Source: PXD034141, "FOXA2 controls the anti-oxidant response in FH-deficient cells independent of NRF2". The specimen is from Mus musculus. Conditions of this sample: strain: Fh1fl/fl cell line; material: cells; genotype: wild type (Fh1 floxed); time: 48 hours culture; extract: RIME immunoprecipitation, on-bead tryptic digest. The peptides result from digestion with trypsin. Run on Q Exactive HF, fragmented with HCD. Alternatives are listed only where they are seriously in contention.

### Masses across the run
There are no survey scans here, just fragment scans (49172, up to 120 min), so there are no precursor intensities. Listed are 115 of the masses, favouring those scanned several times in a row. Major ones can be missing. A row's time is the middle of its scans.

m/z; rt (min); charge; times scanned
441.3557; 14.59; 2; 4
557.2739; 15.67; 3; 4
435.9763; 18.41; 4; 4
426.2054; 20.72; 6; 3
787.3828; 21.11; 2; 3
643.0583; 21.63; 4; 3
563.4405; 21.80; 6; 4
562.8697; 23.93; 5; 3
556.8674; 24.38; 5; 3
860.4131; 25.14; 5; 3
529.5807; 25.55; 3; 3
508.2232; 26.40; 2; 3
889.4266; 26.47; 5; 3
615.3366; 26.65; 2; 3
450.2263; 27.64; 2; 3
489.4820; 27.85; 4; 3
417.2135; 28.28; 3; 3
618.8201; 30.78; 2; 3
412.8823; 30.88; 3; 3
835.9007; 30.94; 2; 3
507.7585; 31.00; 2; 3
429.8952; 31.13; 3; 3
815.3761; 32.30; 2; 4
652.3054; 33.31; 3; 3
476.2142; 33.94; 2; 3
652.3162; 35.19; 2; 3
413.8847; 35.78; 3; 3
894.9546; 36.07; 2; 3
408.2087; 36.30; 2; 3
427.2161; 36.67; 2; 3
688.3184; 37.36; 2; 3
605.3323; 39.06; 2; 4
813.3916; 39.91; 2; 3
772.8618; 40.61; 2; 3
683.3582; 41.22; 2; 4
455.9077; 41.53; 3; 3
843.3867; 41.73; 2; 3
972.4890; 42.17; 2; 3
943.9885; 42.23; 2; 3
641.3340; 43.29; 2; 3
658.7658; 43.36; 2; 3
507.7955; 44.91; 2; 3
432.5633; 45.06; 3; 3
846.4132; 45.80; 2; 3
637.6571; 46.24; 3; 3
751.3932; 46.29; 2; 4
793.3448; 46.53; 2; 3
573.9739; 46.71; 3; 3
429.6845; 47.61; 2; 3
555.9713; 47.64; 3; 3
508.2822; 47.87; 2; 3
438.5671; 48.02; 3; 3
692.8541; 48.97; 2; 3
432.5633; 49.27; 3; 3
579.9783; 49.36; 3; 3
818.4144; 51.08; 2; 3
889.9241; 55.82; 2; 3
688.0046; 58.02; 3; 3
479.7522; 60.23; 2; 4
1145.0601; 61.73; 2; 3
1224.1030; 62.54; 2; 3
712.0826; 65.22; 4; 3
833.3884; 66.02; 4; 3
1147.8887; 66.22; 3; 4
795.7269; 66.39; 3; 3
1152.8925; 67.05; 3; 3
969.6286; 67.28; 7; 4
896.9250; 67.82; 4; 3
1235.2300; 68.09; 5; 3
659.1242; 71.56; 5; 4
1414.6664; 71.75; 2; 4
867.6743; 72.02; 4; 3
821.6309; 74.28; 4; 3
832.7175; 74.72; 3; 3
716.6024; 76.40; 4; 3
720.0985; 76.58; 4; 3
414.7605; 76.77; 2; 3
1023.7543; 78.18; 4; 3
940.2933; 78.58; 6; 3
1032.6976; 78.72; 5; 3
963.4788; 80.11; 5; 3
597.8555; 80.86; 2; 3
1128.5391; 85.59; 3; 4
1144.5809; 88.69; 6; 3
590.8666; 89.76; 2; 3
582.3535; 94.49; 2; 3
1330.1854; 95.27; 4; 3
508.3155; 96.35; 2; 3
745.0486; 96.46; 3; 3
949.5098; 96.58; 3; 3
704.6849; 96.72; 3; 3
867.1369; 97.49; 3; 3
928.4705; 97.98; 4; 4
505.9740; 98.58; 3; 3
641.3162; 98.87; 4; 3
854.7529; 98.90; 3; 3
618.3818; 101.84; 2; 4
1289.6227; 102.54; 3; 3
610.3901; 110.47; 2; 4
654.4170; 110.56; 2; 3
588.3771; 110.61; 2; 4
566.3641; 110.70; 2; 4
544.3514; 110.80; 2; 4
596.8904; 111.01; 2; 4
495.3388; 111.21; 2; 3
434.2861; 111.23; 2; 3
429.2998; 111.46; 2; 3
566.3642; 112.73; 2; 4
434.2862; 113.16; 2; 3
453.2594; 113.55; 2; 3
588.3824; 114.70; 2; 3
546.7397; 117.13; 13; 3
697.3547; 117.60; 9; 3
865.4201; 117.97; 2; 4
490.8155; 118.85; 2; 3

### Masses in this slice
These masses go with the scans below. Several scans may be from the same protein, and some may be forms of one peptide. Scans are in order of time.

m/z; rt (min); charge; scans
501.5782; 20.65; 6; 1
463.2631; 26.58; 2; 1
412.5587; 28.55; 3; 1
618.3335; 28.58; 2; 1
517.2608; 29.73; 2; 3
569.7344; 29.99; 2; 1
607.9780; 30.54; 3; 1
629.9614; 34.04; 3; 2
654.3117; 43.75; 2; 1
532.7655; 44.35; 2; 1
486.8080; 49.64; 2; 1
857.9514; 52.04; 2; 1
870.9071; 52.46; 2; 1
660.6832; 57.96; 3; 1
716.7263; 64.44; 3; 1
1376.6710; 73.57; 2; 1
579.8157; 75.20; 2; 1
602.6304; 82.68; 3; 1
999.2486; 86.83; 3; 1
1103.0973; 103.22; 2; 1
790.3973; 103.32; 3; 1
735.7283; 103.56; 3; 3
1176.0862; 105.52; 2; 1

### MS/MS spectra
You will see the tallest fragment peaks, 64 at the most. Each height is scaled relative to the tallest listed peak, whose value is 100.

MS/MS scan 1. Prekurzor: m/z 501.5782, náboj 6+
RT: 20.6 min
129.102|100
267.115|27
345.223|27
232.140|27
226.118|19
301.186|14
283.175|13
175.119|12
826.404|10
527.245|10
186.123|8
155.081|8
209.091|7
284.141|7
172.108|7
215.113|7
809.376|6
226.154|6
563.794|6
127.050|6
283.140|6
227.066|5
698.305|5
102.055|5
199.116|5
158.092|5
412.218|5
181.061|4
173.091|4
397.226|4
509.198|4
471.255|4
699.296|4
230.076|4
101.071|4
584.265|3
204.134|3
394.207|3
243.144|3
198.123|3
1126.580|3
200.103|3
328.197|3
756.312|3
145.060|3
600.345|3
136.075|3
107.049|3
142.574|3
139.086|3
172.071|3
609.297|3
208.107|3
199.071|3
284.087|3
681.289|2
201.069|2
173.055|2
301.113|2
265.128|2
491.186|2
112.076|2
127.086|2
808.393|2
Potential peptides: not identified

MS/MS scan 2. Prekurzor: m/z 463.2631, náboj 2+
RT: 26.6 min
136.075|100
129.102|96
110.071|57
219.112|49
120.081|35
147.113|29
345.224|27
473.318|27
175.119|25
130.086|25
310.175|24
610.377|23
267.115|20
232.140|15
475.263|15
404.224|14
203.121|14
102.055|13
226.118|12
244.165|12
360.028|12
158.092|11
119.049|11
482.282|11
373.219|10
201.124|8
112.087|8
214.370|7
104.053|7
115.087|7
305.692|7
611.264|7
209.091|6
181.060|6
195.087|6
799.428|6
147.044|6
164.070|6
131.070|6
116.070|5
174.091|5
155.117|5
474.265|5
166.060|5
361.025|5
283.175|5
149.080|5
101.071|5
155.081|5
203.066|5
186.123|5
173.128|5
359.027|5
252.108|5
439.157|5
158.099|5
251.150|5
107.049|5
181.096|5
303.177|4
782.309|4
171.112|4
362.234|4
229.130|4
Potential peptides: {"SDIHGLRK": 0.95}
Source protein: Keratin, type I cytoskeletal 18 (Krt18, P05784) (or a close relative)
Peak assignments: 147.113 [y1]; 473.318 [y4]; 610.377 [y5]; 305.692 [y5++]; 362.234 [y6++]; 203.066 [b2]; 129.102 [y1-H2O]; 130.086 [y1-NH3]; 110.071 [H immonium]; 112.087 [R-NH3 immonium]

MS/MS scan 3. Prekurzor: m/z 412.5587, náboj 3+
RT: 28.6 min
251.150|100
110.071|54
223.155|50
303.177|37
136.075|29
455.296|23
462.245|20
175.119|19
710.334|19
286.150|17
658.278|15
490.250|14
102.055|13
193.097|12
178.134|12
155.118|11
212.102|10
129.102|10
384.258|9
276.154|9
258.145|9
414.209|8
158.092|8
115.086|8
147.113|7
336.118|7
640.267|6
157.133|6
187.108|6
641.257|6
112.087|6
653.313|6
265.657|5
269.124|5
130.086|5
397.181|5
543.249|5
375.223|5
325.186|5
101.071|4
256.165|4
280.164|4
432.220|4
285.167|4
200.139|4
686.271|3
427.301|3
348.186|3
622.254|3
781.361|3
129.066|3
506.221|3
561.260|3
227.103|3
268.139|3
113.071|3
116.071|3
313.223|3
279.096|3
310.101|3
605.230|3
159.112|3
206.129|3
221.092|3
Potential peptides: {"KALAAAGYDVEK": 0.99}
Source protein: Histone H1.2 (H1-2, P15864) (or a close relative)
Peak assignments: 147.113 [y1]; 276.154 [y2]; 375.223 [y3]; 490.250 [y4]; 653.313 [y5]; 710.334 [y6]; 200.139 [b2]; 313.223 [b3]; 384.258 [b4]; 455.296 [b5]; 129.102 [y1-H2O]; 130.086 [y1-NH3]; 258.145 [y2-H2O]; 427.301 [a5]; 256.165 [internal ALA]; 336.118 [internal GYD]; 102.055 [E immonium]; 136.075 [Y immonium]

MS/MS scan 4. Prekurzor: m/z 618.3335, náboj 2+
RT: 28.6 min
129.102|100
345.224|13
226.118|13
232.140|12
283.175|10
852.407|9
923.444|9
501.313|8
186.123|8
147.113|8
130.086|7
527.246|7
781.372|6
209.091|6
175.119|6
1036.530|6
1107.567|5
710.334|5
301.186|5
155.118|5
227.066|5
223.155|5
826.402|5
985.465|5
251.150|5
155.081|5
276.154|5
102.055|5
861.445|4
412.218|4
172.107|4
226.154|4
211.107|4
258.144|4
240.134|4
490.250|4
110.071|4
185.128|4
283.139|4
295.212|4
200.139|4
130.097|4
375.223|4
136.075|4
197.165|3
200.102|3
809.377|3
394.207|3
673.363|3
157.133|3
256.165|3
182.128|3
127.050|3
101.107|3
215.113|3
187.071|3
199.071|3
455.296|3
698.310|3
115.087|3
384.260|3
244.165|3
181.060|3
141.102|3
Same neutral mass as scan 3, at another charge and at about the same time. Shared peaks include scan 3's b2, b4, b5, y1, y2, y3, y4 and y6.
Potential peptides: {"KALAAAGYDVEK": 0.99}
Source protein: Histone H1.2 (H1-2, P15864) (or a close relative)
Peak assignments: 147.113 [y1]; 276.154 [y2]; 375.223 [y3]; 490.250 [y4]; 710.334 [y6]; 781.372 [y7]; 852.407 [y8]; 923.444 [y9]; 1036.530 [y10]; 1107.567 [y11]; 200.139 [b2]; 384.260 [b4]; 455.296 [b5]; 861.445 [b9]; 129.102 [y1-H2O]; 130.086 [y1-NH3]; 258.144 [y2-H2O]; 182.128 [b2-H2O]; 295.212 [b3-H2O]; 283.175 [b7-H2O++]; 101.107 [a1]; 200.102 [internal AAG]; 256.165 [internal ALA]; 102.055 [E immonium]; 136.075 [Y immonium]

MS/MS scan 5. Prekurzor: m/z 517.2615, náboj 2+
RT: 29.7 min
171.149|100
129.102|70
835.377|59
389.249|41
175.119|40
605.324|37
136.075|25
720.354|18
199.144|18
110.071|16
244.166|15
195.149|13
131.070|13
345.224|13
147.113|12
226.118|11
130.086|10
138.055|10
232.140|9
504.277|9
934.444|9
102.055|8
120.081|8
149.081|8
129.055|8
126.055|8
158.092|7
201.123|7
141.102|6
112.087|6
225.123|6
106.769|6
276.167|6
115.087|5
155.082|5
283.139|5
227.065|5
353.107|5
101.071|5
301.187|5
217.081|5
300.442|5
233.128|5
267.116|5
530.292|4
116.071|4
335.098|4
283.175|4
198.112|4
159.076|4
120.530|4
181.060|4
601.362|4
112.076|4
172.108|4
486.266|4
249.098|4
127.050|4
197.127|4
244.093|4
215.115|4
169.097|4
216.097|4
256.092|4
Potential peptides: {"VVDDTN[Deamidated]ITR": 0.99}
Source protein: Keratin, type I cytoskeletal 18 (Krt18, P05784) (or a close relative)
Peak assignments: 175.119 [y1]; 276.167 [y2]; 389.249 [y3]; 504.277 [y4]; 605.324 [y5]; 720.354 [y6]; 835.377 [y7]; 934.444 [y8]; 199.144 [b2]; 158.092 [y1-NH3]; 486.266 [y4-H2O]; 171.149 [a2]; 217.081 [internal DT]; 112.087 [R-NH3 immonium]

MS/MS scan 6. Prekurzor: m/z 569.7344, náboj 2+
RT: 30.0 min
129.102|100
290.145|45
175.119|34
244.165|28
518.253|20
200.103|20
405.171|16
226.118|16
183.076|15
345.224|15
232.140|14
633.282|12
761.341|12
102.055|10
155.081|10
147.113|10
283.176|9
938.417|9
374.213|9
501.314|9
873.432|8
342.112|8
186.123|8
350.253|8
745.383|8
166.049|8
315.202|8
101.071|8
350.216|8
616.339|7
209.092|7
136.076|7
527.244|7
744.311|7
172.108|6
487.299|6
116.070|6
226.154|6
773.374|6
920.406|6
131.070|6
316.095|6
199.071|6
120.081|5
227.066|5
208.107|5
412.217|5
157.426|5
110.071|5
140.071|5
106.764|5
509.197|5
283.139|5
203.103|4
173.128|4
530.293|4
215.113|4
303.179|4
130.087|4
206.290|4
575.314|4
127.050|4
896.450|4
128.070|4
Potential peptides: {"ETM[Oxidation]QDLN[Deamidated]DR": 0.99}
Source protein: Keratin, type I cytoskeletal 18 (Krt18, P05784) (or a close relative)
Peak assignments: 175.119 [y1]; 290.145 [y2]; 405.171 [y3]; 518.253 [y4]; 633.282 [y5]; 761.341 [y6]; 744.311 [y6-NH3]; 102.055 [a1]; 203.103 [a2]; 101.071 [Q immonium]

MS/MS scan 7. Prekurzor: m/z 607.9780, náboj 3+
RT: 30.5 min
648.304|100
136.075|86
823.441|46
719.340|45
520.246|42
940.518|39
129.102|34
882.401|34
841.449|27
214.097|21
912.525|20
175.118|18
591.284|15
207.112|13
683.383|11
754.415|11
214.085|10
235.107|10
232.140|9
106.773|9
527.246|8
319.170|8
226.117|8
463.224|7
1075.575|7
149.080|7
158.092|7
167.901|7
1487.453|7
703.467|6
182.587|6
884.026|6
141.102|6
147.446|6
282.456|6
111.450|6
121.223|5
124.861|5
Potential peptides: {"VR[Methyl]PASSAASVYAGAGGSGSR": 0.80, "none of these": 0.20}
Source protein: Keratin, type I cytoskeletal 18 (Krt18, P05784) (or a close relative), if the peptide is right
Peak assignments: 175.118 [y1]; 319.170 [y3]; 463.224 [y5]; 520.246 [y6]; 591.284 [y7]; 648.304 [y8]; 719.340 [y9]; 882.401 [y10]; 683.383 [b7]; 754.415 [b8]; 841.449 [b9]; 940.518 [b10]; 158.092 [y1-NH3]; 823.441 [b9-H2O]; 912.525 [a10]; 207.112 [internal YA-CO]; 235.107 [internal YA]; 136.075 [Y immonium]

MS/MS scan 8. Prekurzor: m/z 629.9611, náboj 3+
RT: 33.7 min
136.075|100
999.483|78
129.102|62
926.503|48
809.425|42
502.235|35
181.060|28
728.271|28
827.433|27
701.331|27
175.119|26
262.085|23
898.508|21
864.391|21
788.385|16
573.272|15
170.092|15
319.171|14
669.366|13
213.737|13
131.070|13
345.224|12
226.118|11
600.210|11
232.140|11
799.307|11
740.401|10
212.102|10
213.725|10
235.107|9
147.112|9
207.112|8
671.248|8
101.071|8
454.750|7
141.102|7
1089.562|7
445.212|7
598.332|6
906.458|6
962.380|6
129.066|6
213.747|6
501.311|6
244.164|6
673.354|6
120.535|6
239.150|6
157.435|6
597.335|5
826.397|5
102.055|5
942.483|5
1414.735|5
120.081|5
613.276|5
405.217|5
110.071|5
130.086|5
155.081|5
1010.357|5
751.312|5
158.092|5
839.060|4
Potential peptides: {"VRPASSAASVYAGAGGS[Phospho]GSR": 0.90, "VRPASSAASVYAGAGGSGS[Phospho]R": 0.05}
Source protein: Keratin, type I cytoskeletal 18 (Krt18, P05784) (or a close relative)
Peak assignments for the first candidate: 175.119 [y1]; 319.171 [y3]; 600.210 [y6]; 671.248 [y7]; 728.271 [y8]; 799.307 [y9]; 962.380 [y10]; 598.332 [b6]; 669.366 [b7]; 740.401 [b8]; 827.433 [b9]; 926.503 [b10]; 1089.562 [b11]; 158.092 [y1-NH3]; 445.212 [y5-H3PO4]; 502.235 [y6-H3PO4]; 573.272 [y7-H3PO4]; 701.331 [y9-H3PO4]; 864.391 [y10-H3PO4]; 239.150 [b2-NH3]; 120.081 [b2-NH3++]; 809.425 [b9-H2O]; 405.217 [b9-H2O++]; 454.750 [b10-H2O++]; 898.508 [a10]; 101.071 [internal AG-CO]; 129.066 [internal AG]; 207.112 [internal YA-CO]; 235.107 [internal YA]; 136.075 [Y immonium]

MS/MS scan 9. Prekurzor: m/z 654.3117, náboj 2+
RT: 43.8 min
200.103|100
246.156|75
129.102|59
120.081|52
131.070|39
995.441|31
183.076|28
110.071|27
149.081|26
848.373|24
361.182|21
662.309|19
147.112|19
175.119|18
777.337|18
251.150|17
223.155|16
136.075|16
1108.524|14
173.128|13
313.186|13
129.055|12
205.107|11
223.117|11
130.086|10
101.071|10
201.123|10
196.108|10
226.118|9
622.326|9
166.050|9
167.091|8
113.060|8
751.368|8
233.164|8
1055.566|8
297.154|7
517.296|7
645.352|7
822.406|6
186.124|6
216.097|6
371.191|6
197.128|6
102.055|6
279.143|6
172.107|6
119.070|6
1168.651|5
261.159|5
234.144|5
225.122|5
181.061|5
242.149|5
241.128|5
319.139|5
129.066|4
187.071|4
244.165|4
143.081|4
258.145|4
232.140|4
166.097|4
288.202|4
Potential peptides: {"AQIFAN[Deamidated]SVDN[Deamidated]AR": 0.99}
Source protein: Keratin, type I cytoskeletal 18 (Krt18, P05784) (or a close relative)
Peak assignments: 175.119 [y1]; 246.156 [y2]; 361.182 [y3]; 662.309 [y6]; 777.337 [y7]; 848.373 [y8]; 995.441 [y9]; 1108.524 [y10]; 200.103 [b2]; 313.186 [b3]; 183.076 [b2-NH3]; 172.107 [a2]; 187.071 [internal AN[Deamidated]]; 233.164 [internal IF-CO]; 242.149 [internal QI]; 261.159 [internal IF]; 101.071 [Q immonium]; 120.081 [F immonium]

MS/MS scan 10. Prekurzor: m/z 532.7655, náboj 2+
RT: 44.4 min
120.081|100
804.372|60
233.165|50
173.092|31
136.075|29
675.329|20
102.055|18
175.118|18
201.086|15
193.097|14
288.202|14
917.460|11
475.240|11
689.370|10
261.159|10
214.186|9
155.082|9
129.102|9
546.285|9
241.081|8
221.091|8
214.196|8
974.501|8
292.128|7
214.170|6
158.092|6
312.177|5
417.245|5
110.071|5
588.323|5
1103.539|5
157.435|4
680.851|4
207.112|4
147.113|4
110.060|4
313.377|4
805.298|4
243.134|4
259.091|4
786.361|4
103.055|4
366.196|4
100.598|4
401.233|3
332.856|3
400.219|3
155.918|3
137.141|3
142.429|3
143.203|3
Potential peptides: {"FLEEEELR": 0.99}
Source protein: Centrosomal protein of 63 kDa (Cep63, Q3UPP8)
Peak assignments: 175.118 [y1]; 288.202 [y2]; 417.245 [y3]; 546.285 [y4]; 675.329 [y5]; 804.372 [y6]; 917.460 [y7]; 261.159 [b2]; 158.092 [y1-NH3]; 400.219 [y3-NH3]; 786.361 [y6-H2O]; 233.165 [a2]; 241.081 [internal EE-H2O]; 243.134 [internal LE]; 259.091 [internal EE]; 102.055 [E immonium]; 120.081 [F immonium]

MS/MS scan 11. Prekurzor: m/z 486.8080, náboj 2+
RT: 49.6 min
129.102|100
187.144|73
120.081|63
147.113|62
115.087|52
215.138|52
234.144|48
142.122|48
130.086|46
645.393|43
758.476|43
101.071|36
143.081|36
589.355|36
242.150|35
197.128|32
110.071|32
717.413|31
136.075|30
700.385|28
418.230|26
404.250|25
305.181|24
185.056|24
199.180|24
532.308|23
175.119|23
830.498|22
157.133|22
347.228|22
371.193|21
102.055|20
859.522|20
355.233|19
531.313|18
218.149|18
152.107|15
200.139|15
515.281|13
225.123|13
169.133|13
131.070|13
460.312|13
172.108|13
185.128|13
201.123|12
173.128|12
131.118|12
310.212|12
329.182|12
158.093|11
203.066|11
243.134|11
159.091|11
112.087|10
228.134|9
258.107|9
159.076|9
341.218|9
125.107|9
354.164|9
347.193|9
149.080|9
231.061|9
Potential peptides: {"LTLLQVASK": 0.99}
Source protein: Chromosome-associated kinesin KIF4 (Kif4, P33174)
Peak assignments: 147.113 [y1]; 234.144 [y2]; 305.181 [y3]; 404.250 [y4]; 532.308 [y5]; 645.393 [y6]; 758.476 [y7]; 859.522 [y8]; 215.138 [b2]; 129.102 [y1-H2O]; 130.086 [y1-NH3]; 515.281 [y5-NH3]; 197.128 [b2-H2O]; 310.212 [b3-H2O]; 187.144 [a2]; 341.218 [internal LQV]; 355.233 [internal LLQ]; 101.071 [Q immonium]
Likely interfering peptide: AALQELLSK/2 at m/z 486.79, with 143.081 [b2]; 347.228 [y3]; 460.312 [y4]; 589.355 [y5]; 717.413 [y6]; 830.498 [y7]

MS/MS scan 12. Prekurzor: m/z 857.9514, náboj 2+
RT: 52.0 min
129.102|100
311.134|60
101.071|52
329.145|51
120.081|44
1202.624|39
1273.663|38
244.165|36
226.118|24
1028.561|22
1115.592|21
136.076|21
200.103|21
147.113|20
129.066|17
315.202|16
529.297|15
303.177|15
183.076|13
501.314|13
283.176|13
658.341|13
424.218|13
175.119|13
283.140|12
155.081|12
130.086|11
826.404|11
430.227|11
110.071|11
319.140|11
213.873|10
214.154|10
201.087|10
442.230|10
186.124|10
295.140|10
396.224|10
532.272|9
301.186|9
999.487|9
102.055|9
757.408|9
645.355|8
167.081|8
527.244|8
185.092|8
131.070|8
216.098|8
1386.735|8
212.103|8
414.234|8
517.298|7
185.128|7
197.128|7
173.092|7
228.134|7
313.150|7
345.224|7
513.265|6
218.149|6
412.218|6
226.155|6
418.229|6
Potential peptides: {"EAQIASSGLTVEVDAPK": 0.99}
Source protein: Keratin, type I cytoskeletal 18 (Krt18, P05784) (or a close relative)
Peak assignments: 147.113 [y1]; 244.165 [y2]; 315.202 [y3]; 430.227 [y4]; 529.297 [y5]; 658.341 [y6]; 757.408 [y7]; 1028.561 [y10]; 1115.592 [y11]; 1202.624 [y12]; 1273.663 [y13]; 1386.735 [y14]; 201.087 [b2]; 329.145 [b3]; 442.230 [b4]; 513.265 [b5]; 129.102 [y1-H2O]; 130.086 [y1-NH3]; 226.155 [y2-H2O]; 412.218 [y4-H2O]; 183.076 [b2-H2O]; 311.134 [b3-H2O]; 424.218 [b4-H2O]; 102.055 [a1]; 173.092 [a2]; 414.234 [a4]; 185.128 [internal IA]; 200.103 [internal AQ]; 101.071 [Q immonium]

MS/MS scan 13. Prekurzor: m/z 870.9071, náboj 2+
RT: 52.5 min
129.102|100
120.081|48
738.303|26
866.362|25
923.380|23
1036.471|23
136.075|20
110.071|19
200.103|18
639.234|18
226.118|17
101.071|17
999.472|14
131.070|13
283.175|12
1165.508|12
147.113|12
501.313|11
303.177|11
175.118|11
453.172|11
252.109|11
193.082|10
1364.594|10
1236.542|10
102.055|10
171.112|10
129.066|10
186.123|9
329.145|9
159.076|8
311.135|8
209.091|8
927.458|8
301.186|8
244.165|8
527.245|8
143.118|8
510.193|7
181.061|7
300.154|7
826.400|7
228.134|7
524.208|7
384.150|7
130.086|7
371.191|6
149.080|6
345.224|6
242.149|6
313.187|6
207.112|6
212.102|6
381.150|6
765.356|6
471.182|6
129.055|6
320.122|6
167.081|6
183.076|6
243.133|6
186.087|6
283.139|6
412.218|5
Potential peptides: {"NHEEEVQGLEAQIASS": 0.99}
Source protein: Keratin, type I cytoskeletal 18 (Krt18, P05784) (or a close relative)
Peak assignments: 193.082 [y2]; 252.109 [b2]; 381.150 [b3]; 510.193 [b4]; 639.234 [b5]; 738.303 [b6]; 866.362 [b7]; 923.380 [b8]; 1036.471 [b9]; 1165.508 [b10]; 1236.542 [b11]; 1364.594 [b12]; 300.154 [internal GLE]; 311.135 [internal EAQ-H2O]; 313.187 [internal AQI]; 329.145 [internal EAQ]; 371.191 [internal GLEA]; 101.071 [Q immonium]; 102.055 [E immonium]; 110.071 [H immonium]

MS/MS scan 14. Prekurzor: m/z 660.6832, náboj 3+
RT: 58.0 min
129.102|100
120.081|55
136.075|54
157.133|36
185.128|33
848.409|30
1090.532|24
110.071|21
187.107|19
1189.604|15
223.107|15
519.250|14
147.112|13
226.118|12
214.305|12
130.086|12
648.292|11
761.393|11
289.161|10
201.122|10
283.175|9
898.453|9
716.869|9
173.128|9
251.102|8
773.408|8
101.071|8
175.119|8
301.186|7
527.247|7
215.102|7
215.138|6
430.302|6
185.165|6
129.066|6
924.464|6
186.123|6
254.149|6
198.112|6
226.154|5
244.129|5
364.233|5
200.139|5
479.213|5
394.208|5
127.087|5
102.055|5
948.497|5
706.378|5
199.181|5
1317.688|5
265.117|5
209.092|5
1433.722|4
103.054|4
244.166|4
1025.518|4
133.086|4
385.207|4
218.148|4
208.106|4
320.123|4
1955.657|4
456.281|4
Potential peptides: {"LASYLDKVK[GG]SLETENR": 0.90}
Source protein: Keratin, type I cytoskeletal 18 (Krt18, P05784) (or a close relative)
Peak assignments: 175.119 [y1]; 289.161 [y2]; 519.250 [y4]; 648.292 [y5]; 761.393 [y6]; 848.409 [y7]; 1090.532 [y8]; 1189.604 [y9]; 1317.688 [y10]; 716.869 [y11++]; 773.408 [y12++]; 898.453 [y14++]; 185.128 [b2]; 254.149 [b3-H2O]; 157.133 [a2]; 244.166 [a3]; 456.281 [internal LDKV]; 479.213 [internal SYLD]; 102.055 [E immonium]; 136.075 [Y immonium]

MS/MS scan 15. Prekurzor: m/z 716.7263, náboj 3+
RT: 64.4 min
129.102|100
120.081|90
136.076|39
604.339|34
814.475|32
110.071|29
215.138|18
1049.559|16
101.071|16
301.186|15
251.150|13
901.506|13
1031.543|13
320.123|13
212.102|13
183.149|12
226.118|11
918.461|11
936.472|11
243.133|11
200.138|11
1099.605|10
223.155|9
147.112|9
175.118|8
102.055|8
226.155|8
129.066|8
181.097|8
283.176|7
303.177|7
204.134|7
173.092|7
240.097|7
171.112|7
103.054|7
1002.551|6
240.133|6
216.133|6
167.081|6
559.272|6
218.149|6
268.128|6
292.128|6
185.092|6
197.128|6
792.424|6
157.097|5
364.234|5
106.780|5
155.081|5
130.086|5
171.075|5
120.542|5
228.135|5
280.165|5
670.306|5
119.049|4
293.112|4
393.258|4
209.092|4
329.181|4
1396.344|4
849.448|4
Potential peptides: {"LELGLHEGSLPTSPLGSIATR": 0.99}
Source protein: a variant or close relative of Centrosomal protein of 63 kDa (Cep63, Q3UPP8)
Peak assignments: 175.118 [y1]; 604.339 [y6]; 814.475 [y8]; 901.506 [y9]; 1002.551 [y10]; 1099.605 [y11]; 243.133 [b2]; 792.424 [b7]; 849.448 [b8]; 936.472 [b9]; 1049.559 [b10]; 918.461 [b9-H2O]; 1031.543 [b10-H2O]; 215.138 [a2]; 329.181 [internal GSIA]; 102.055 [E immonium]; 110.071 [H immonium]

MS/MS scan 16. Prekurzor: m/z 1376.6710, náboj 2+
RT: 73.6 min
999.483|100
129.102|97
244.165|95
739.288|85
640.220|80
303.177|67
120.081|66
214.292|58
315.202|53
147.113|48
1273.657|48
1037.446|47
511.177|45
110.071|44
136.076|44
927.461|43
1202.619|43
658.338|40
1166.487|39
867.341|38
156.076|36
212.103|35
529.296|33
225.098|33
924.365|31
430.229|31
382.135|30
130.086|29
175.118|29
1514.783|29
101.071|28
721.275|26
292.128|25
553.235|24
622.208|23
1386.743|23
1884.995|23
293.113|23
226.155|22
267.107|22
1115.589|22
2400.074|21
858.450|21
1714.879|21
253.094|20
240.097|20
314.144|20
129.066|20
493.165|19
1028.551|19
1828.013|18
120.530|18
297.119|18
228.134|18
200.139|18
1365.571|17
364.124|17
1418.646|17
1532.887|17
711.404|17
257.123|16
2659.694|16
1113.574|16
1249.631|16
Potential peptides: {"N[Deamidated]HEEEVQGLEAQIASSGLTVEVDAPK picked at isotope +1": 0.90}
Source protein: Keratin, type I cytoskeletal 18 (Krt18, P05784) (or a close relative)
Peak assignments: 147.113 [y1]; 244.165 [y2]; 315.202 [y3]; 430.229 [y4]; 529.296 [y5]; 658.338 [y6]; 858.450 [y8]; 1028.551 [y10]; 1115.589 [y11]; 1202.619 [y12]; 1273.657 [y13]; 1386.743 [y14]; 1514.783 [y15]; 1714.879 [y17]; 1884.995 [y19]; 253.094 [b2]; 382.135 [b3]; 511.177 [b4]; 640.220 [b5]; 739.288 [b6]; 867.341 [b7]; 924.365 [b8]; 1037.446 [b9]; 1166.487 [b10]; 1365.571 [b12]; 129.102 [y1-H2O]; 130.086 [y1-NH3]; 226.155 [y2-H2O]; 364.124 [b3-H2O]; 493.165 [b4-H2O]; 622.208 [b5-H2O]; 721.275 [b6-H2O]; 225.098 [a2]; 200.139 [internal VQ-CO]; 228.134 [internal VQ]; 267.107 [internal HE]; 101.071 [Q immonium]; 110.071 [H immonium]

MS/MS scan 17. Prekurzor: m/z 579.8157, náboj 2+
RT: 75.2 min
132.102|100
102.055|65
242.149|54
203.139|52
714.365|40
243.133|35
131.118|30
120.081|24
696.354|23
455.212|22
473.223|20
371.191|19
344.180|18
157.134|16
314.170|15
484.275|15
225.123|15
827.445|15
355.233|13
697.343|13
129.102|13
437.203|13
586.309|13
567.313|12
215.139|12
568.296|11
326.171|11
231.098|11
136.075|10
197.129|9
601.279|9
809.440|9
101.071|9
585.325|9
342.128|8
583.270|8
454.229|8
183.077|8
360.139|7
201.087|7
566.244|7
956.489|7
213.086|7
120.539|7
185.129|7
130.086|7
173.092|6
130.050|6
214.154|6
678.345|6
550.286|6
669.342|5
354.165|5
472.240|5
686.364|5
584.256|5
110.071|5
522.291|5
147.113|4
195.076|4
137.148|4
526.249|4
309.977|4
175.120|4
Potential peptides: {"LQLETEIEAL": 0.99}
Source protein: Keratin, type I cytoskeletal 18 (Krt18, P05784) (or a close relative)
Peak assignments: 132.102 [y1]; 203.139 [y2]; 242.149 [b2]; 355.233 [b3]; 484.275 [b4]; 585.325 [b5]; 714.365 [b6]; 827.445 [b7]; 956.489 [b8]; 185.129 [y2-H2O]; 314.170 [y3-H2O]; 225.123 [b2-NH3]; 567.313 [b5-H2O]; 568.296 [b5-NH3]; 696.354 [b6-H2O]; 697.343 [b6-NH3]; 809.440 [b7-H2O]; 214.154 [a2]; 173.092 [internal EA-CO]; 183.077 [internal EA-H2O]; 201.087 [internal EA]; 213.086 [internal ET-H2O]; 215.139 [internal LE-CO]; 231.098 [internal ET]; 243.133 [internal LE]; 326.171 [internal LET-H2O]; 342.128 [internal ETE-H2O]; 344.180 [internal LET]; 360.139 [internal ETE]; 371.191 [internal QLE]; 472.240 [internal QLET]; 473.223 [internal LETE]; 101.071 [Q immonium]; 102.055 [E immonium]

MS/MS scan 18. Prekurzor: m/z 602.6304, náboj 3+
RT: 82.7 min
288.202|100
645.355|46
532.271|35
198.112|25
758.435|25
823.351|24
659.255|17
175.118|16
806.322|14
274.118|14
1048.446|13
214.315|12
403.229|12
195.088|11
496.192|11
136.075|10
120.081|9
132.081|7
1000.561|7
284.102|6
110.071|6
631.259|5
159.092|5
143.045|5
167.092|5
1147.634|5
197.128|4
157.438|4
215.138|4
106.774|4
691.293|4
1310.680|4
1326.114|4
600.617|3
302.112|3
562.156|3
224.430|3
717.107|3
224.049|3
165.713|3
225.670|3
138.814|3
Potential peptides: {"DWGHYFK[Glutaryl]IIEDLR": 0.90}
Source protein: Keratin, type I cytoskeletal 18 (Krt18, P05784) (or a close relative)
Peak assignments: 175.118 [y1]; 288.202 [y2]; 403.229 [y3]; 532.271 [y4]; 645.355 [y5]; 758.435 [y6]; 1000.561 [y7]; 1147.634 [y8]; 302.112 [b2]; 496.192 [b4]; 659.255 [b5]; 806.322 [b6]; 1048.446 [b7]; 284.102 [b2-H2O]; 274.118 [a2]; 631.259 [a5]; 167.092 [internal GH-CO]; 195.088 [internal GH]; 110.071 [H immonium]; 120.081 [F immonium]; 136.075 [Y immonium]; 159.092 [W immonium]

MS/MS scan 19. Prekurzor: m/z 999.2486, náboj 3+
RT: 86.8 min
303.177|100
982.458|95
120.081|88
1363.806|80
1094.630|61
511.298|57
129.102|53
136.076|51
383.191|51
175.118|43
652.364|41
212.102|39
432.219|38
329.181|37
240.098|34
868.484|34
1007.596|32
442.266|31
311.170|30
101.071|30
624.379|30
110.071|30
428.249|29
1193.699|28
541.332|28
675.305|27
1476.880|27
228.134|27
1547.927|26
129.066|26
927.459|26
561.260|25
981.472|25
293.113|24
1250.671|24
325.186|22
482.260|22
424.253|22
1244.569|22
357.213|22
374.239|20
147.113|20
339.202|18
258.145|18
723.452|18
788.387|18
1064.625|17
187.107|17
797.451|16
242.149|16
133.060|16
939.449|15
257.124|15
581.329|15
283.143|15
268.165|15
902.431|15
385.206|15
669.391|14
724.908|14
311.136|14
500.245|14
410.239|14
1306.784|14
Potential peptides: {"VGVTALQQAPAVDVVAIGLVSGQVVIHNIK": 0.99}
Source protein: WD repeat domain 36 (Wdr36, Q3TAQ9)
Peak assignments: 147.113 [y1]; 374.239 [y3]; 511.298 [y4]; 624.379 [y5]; 723.452 [y6]; 1007.596 [y9]; 1094.630 [y10]; 1193.699 [y11]; 1306.784 [y12]; 1363.806 [y13]; 1476.880 [y14]; 1547.927 [y15]; 1064.625 [y21++]; 357.213 [b4]; 428.249 [b5]; 541.332 [b6]; 669.391 [b7]; 797.451 [b8]; 868.484 [b9]; 1250.671 [b13]; 339.202 [b4-H2O]; 410.239 [b5-H2O]; 652.364 [b7-NH3]; 129.102 [a2]; 242.149 [internal AIG]; 258.145 [internal GVT]; 268.165 [internal PAV]; 329.181 [internal GVTA]; 383.191 [internal PAVD]; 385.206 [internal AVDV]; 482.260 [internal PAVDV]; 581.329 [internal PAVDVV]; 101.071 [Q immonium]; 110.071 [H immonium]

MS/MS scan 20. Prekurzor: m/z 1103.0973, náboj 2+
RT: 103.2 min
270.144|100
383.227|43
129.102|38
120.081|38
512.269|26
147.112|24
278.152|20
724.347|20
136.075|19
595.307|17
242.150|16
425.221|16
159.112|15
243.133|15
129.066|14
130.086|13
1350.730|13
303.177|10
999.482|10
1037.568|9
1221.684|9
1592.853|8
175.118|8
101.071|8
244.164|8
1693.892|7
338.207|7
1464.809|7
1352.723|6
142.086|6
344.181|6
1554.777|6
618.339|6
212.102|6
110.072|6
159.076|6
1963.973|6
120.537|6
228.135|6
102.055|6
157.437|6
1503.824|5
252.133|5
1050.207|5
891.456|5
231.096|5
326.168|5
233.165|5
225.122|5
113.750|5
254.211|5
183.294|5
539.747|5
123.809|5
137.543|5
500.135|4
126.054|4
Potential peptides: {"[Formyl]-LQLETEIEALKEELLFMK": 0.85, "none of these": 0.15}
Source protein: Keratin, type I cytoskeletal 18 (Krt18, P05784) (or a close relative)
Peak assignments: 147.112 [y1]; 278.152 [y2]; 425.221 [y3]; 1037.568 [y8]; 1221.684 [y10]; 1350.730 [y11]; 1592.853 [y13]; 1693.892 [y14]; 142.086 [b1]; 270.144 [b2]; 383.227 [b3]; 512.269 [b4]; 1554.777 [b13]; 129.102 [y1-H2O]; 130.086 [y1-NH3]; 891.456 [y7-H2O]; 252.133 [b2-H2O]; 595.307 [b5-H2O]; 724.347 [b6-H2O]; 242.150 [a2]; 225.122 [internal LE-H2O]; 231.096 [internal ET]; 243.133 [internal LE]; 326.168 [internal LET-H2O]; 344.181 [internal LET]; 101.071 [Q immonium]; 102.055 [E immonium]; 120.081 [F immonium]

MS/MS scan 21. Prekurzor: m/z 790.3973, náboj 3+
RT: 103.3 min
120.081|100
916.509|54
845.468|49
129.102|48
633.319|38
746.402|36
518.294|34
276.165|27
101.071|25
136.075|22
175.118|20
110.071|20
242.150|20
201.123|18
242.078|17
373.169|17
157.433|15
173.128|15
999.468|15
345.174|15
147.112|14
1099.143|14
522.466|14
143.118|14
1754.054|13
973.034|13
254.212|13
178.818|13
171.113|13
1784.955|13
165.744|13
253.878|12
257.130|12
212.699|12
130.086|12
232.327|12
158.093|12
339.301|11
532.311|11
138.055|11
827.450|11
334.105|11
Potential peptides: {"DSGILGLAM[Oxidation]DDFSIAVLDIETR picked at isotope +2": 0.90}
Source protein: WD repeat domain 36 (Wdr36, Q3TAQ9)
Peak assignments: 175.118 [y1]; 276.165 [y2]; 518.294 [y4]; 633.319 [y5]; 746.402 [y6]; 845.468 [y7]; 916.509 [y8]; 373.169 [b4]; 158.093 [y1-NH3]; 827.450 [y7-H2O]; 242.078 [b3-H2O]; 345.174 [a4]; 143.118 [internal GI-CO]; 171.113 [internal GI]; 173.128 [internal SI-CO]; 201.123 [internal SI]; 242.150 [internal GLA]; 334.105 [internal AM[Oxidation]D]; 120.081 [F immonium]

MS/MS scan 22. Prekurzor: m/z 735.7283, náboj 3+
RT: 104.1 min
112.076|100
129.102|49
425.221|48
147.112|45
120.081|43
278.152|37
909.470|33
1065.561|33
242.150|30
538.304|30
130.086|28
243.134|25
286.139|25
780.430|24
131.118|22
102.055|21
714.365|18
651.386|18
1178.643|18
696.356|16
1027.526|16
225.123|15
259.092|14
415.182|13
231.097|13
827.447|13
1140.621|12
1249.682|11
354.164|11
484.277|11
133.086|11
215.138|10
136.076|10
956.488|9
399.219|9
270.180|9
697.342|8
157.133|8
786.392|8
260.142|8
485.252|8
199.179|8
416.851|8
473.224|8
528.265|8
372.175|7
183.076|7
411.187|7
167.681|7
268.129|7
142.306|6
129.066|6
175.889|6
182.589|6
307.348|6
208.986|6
The same neutral mass as scan 20, in a different charge state. A modification may sit on another residue here, which would move the fragments between the two sites. Shared peaks include that scan's y1, y2 and y3.
Potential peptides: {"LQLETEIEALK[Formyl]EELLFMK": 0.90}
Source protein: Keratin, type I cytoskeletal 18 (Krt18, P05784) (or a close relative)
Peak assignments: 147.112 [y1]; 278.152 [y2]; 425.221 [y3]; 538.304 [y4]; 651.386 [y5]; 780.430 [y6]; 909.470 [y7]; 1065.561 [y8]; 1178.643 [y9]; 1249.682 [y10]; 242.150 [b2]; 484.277 [b4]; 714.365 [b6]; 827.447 [b7]; 956.488 [b8]; 1027.526 [b9]; 1140.621 [b10]; 129.102 [y1-H2O]; 130.086 [y1-NH3]; 260.142 [y2-H2O]; 225.123 [b2-NH3]; 696.356 [b6-H2O]; 697.342 [b6-NH3]; 215.138 [internal LE-CO]; 231.097 [internal ET]; 243.134 [internal LE]; 259.092 [internal EE]; 268.129 [internal K[Formyl]E-H2O]; 270.180 [internal LK[Formyl]]; 286.139 [internal K[Formyl]E]; 354.164 [internal EIE-H2O]; 372.175 [internal EIE]; 399.219 [internal LK[Formyl]E]; 415.182 [internal K[Formyl]EE]; 473.224 [internal LETE]; 528.265 [internal LK[Formyl]EE]; 102.055 [E immonium]; 120.081 [F immonium]

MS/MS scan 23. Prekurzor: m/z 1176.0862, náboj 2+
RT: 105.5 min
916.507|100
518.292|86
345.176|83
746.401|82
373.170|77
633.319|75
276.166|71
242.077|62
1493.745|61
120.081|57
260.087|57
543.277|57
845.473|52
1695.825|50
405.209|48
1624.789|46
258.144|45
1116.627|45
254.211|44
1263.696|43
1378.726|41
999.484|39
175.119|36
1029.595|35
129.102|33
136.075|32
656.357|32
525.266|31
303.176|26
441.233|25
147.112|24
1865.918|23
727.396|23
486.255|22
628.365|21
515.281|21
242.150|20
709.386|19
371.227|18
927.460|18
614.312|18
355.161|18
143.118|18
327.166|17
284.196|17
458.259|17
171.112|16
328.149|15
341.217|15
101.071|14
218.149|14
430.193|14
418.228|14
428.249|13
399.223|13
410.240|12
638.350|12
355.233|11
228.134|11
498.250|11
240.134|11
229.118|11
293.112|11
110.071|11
Potential peptides: {"DSGILGLAMDDFSIAVLDIETR": 0.99}
Source protein: WD repeat domain 36 (Wdr36, Q3TAQ9)
Peak assignments: 175.119 [y1]; 276.166 [y2]; 405.209 [y3]; 518.292 [y4]; 633.319 [y5]; 746.401 [y6]; 845.473 [y7]; 916.507 [y8]; 1029.595 [y9]; 1116.627 [y10]; 1263.696 [y11]; 1378.726 [y12]; 1493.745 [y13]; 1624.789 [y14]; 1695.825 [y15]; 1865.918 [y17]; 260.087 [b3]; 373.170 [b4]; 486.255 [b5]; 543.277 [b6]; 656.357 [b7]; 727.396 [b8]; 242.077 [b3-H2O]; 355.161 [b4-H2O]; 525.266 [b6-H2O]; 638.350 [b7-H2O]; 709.386 [b8-H2O]; 345.176 [a4]; 458.259 [a5]; 515.281 [a6]; 628.365 [a7]; 143.118 [internal GI-CO]; 171.112 [internal GI]; 229.118 [internal LD]; 240.134 [internal SGI-H2O]; 242.150 [internal GLA]; 258.144 [internal SGI]; 284.196 [internal GIL]; 341.217 [internal GILG]; 355.233 [internal LGLA]; 371.227 [internal SGIL]; 399.223 [internal AVLD]; 120.081 [F immonium]

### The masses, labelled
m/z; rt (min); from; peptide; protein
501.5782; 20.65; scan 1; unknown; -
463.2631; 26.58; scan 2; SDIHGLRK; Krt18 (or a close relative)
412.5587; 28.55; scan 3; KALAAAGYDVEK; H1-2 (or a close relative)
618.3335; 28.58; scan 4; KALAAAGYDVEK; H1-2 (or a close relative)
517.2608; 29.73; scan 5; VVDDTN[Deamidated]ITR; Krt18 (or a close relative)
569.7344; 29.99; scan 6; ETM[Oxidation]QDLN[Deamidated]DR; Krt18 (or a close relative)
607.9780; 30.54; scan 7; VR[Methyl]PASSAASVYAGAGGSGSR (uncertain); Krt18 (or a close relative), if the peptide is right
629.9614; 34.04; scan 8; VRPASSAASVYAGAGGS[Phospho]GSR (site uncertain); Krt18 (or a close relative)
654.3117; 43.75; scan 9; AQIFAN[Deamidated]SVDN[Deamidated]AR; Krt18 (or a close relative)
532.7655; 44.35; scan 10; FLEEEELR; Cep63
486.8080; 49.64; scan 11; LTLLQVASK; Kif4
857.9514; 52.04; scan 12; EAQIASSGLTVEVDAPK; Krt18 (or a close relative)
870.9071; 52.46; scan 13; NHEEEVQGLEAQIASS; Krt18 (or a close relative)
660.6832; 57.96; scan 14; LASYLDKVK[GG]SLETENR; Krt18 (or a close relative)
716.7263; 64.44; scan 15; LELGLHEGSLPTSPLGSIATR; a variant or close relative of Cep63
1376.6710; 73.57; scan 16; N[Deamidated]HEEEVQGLEAQIASSGLTVEVDAPK picked at isotope +1; Krt18 (or a close relative)
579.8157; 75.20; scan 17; LQLETEIEAL; Krt18 (or a close relative)
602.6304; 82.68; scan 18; DWGHYFK[Glutaryl]IIEDLR; Krt18 (or a close relative)
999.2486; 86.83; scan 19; VGVTALQQAPAVDVVAIGLVSGQVVIHNIK; Wdr36
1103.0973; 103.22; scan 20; [Formyl]-LQLETEIEALKEELLFMK; Krt18 (or a close relative)
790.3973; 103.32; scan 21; DSGILGLAM[Oxidation]DDFSIAVLDIETR picked at isotope +2; Wdr36
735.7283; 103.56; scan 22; LQLETEIEALK[Formyl]EELLFMK; Krt18 (or a close relative)
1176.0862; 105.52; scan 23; DSGILGLAMDDFSIAVLDIETR; Wdr36

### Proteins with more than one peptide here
- Scans 2, 5, 6, 8, 9, 12, 13, 14, 16, 17, 18, 20 and 22: 12 peptides of Keratin, type I cytoskeletal 18 (Krt18, P05784). These scans cover residues 27-46, 74-98, 118-142, 173-207 and 209-234 of its 423 residues. Scan 7 may belong here too.
- Scans 10 and 15: 2 peptides of Centrosomal protein of 63 kDa (Cep63, Q3UPP8) or of its close relatives.
- Scans 19, 21 and 23: 2 peptides of WD repeat domain 36 (Wdr36, Q3TAQ9). These scans cover residues 195-224 and 539-560 of its 899 residues.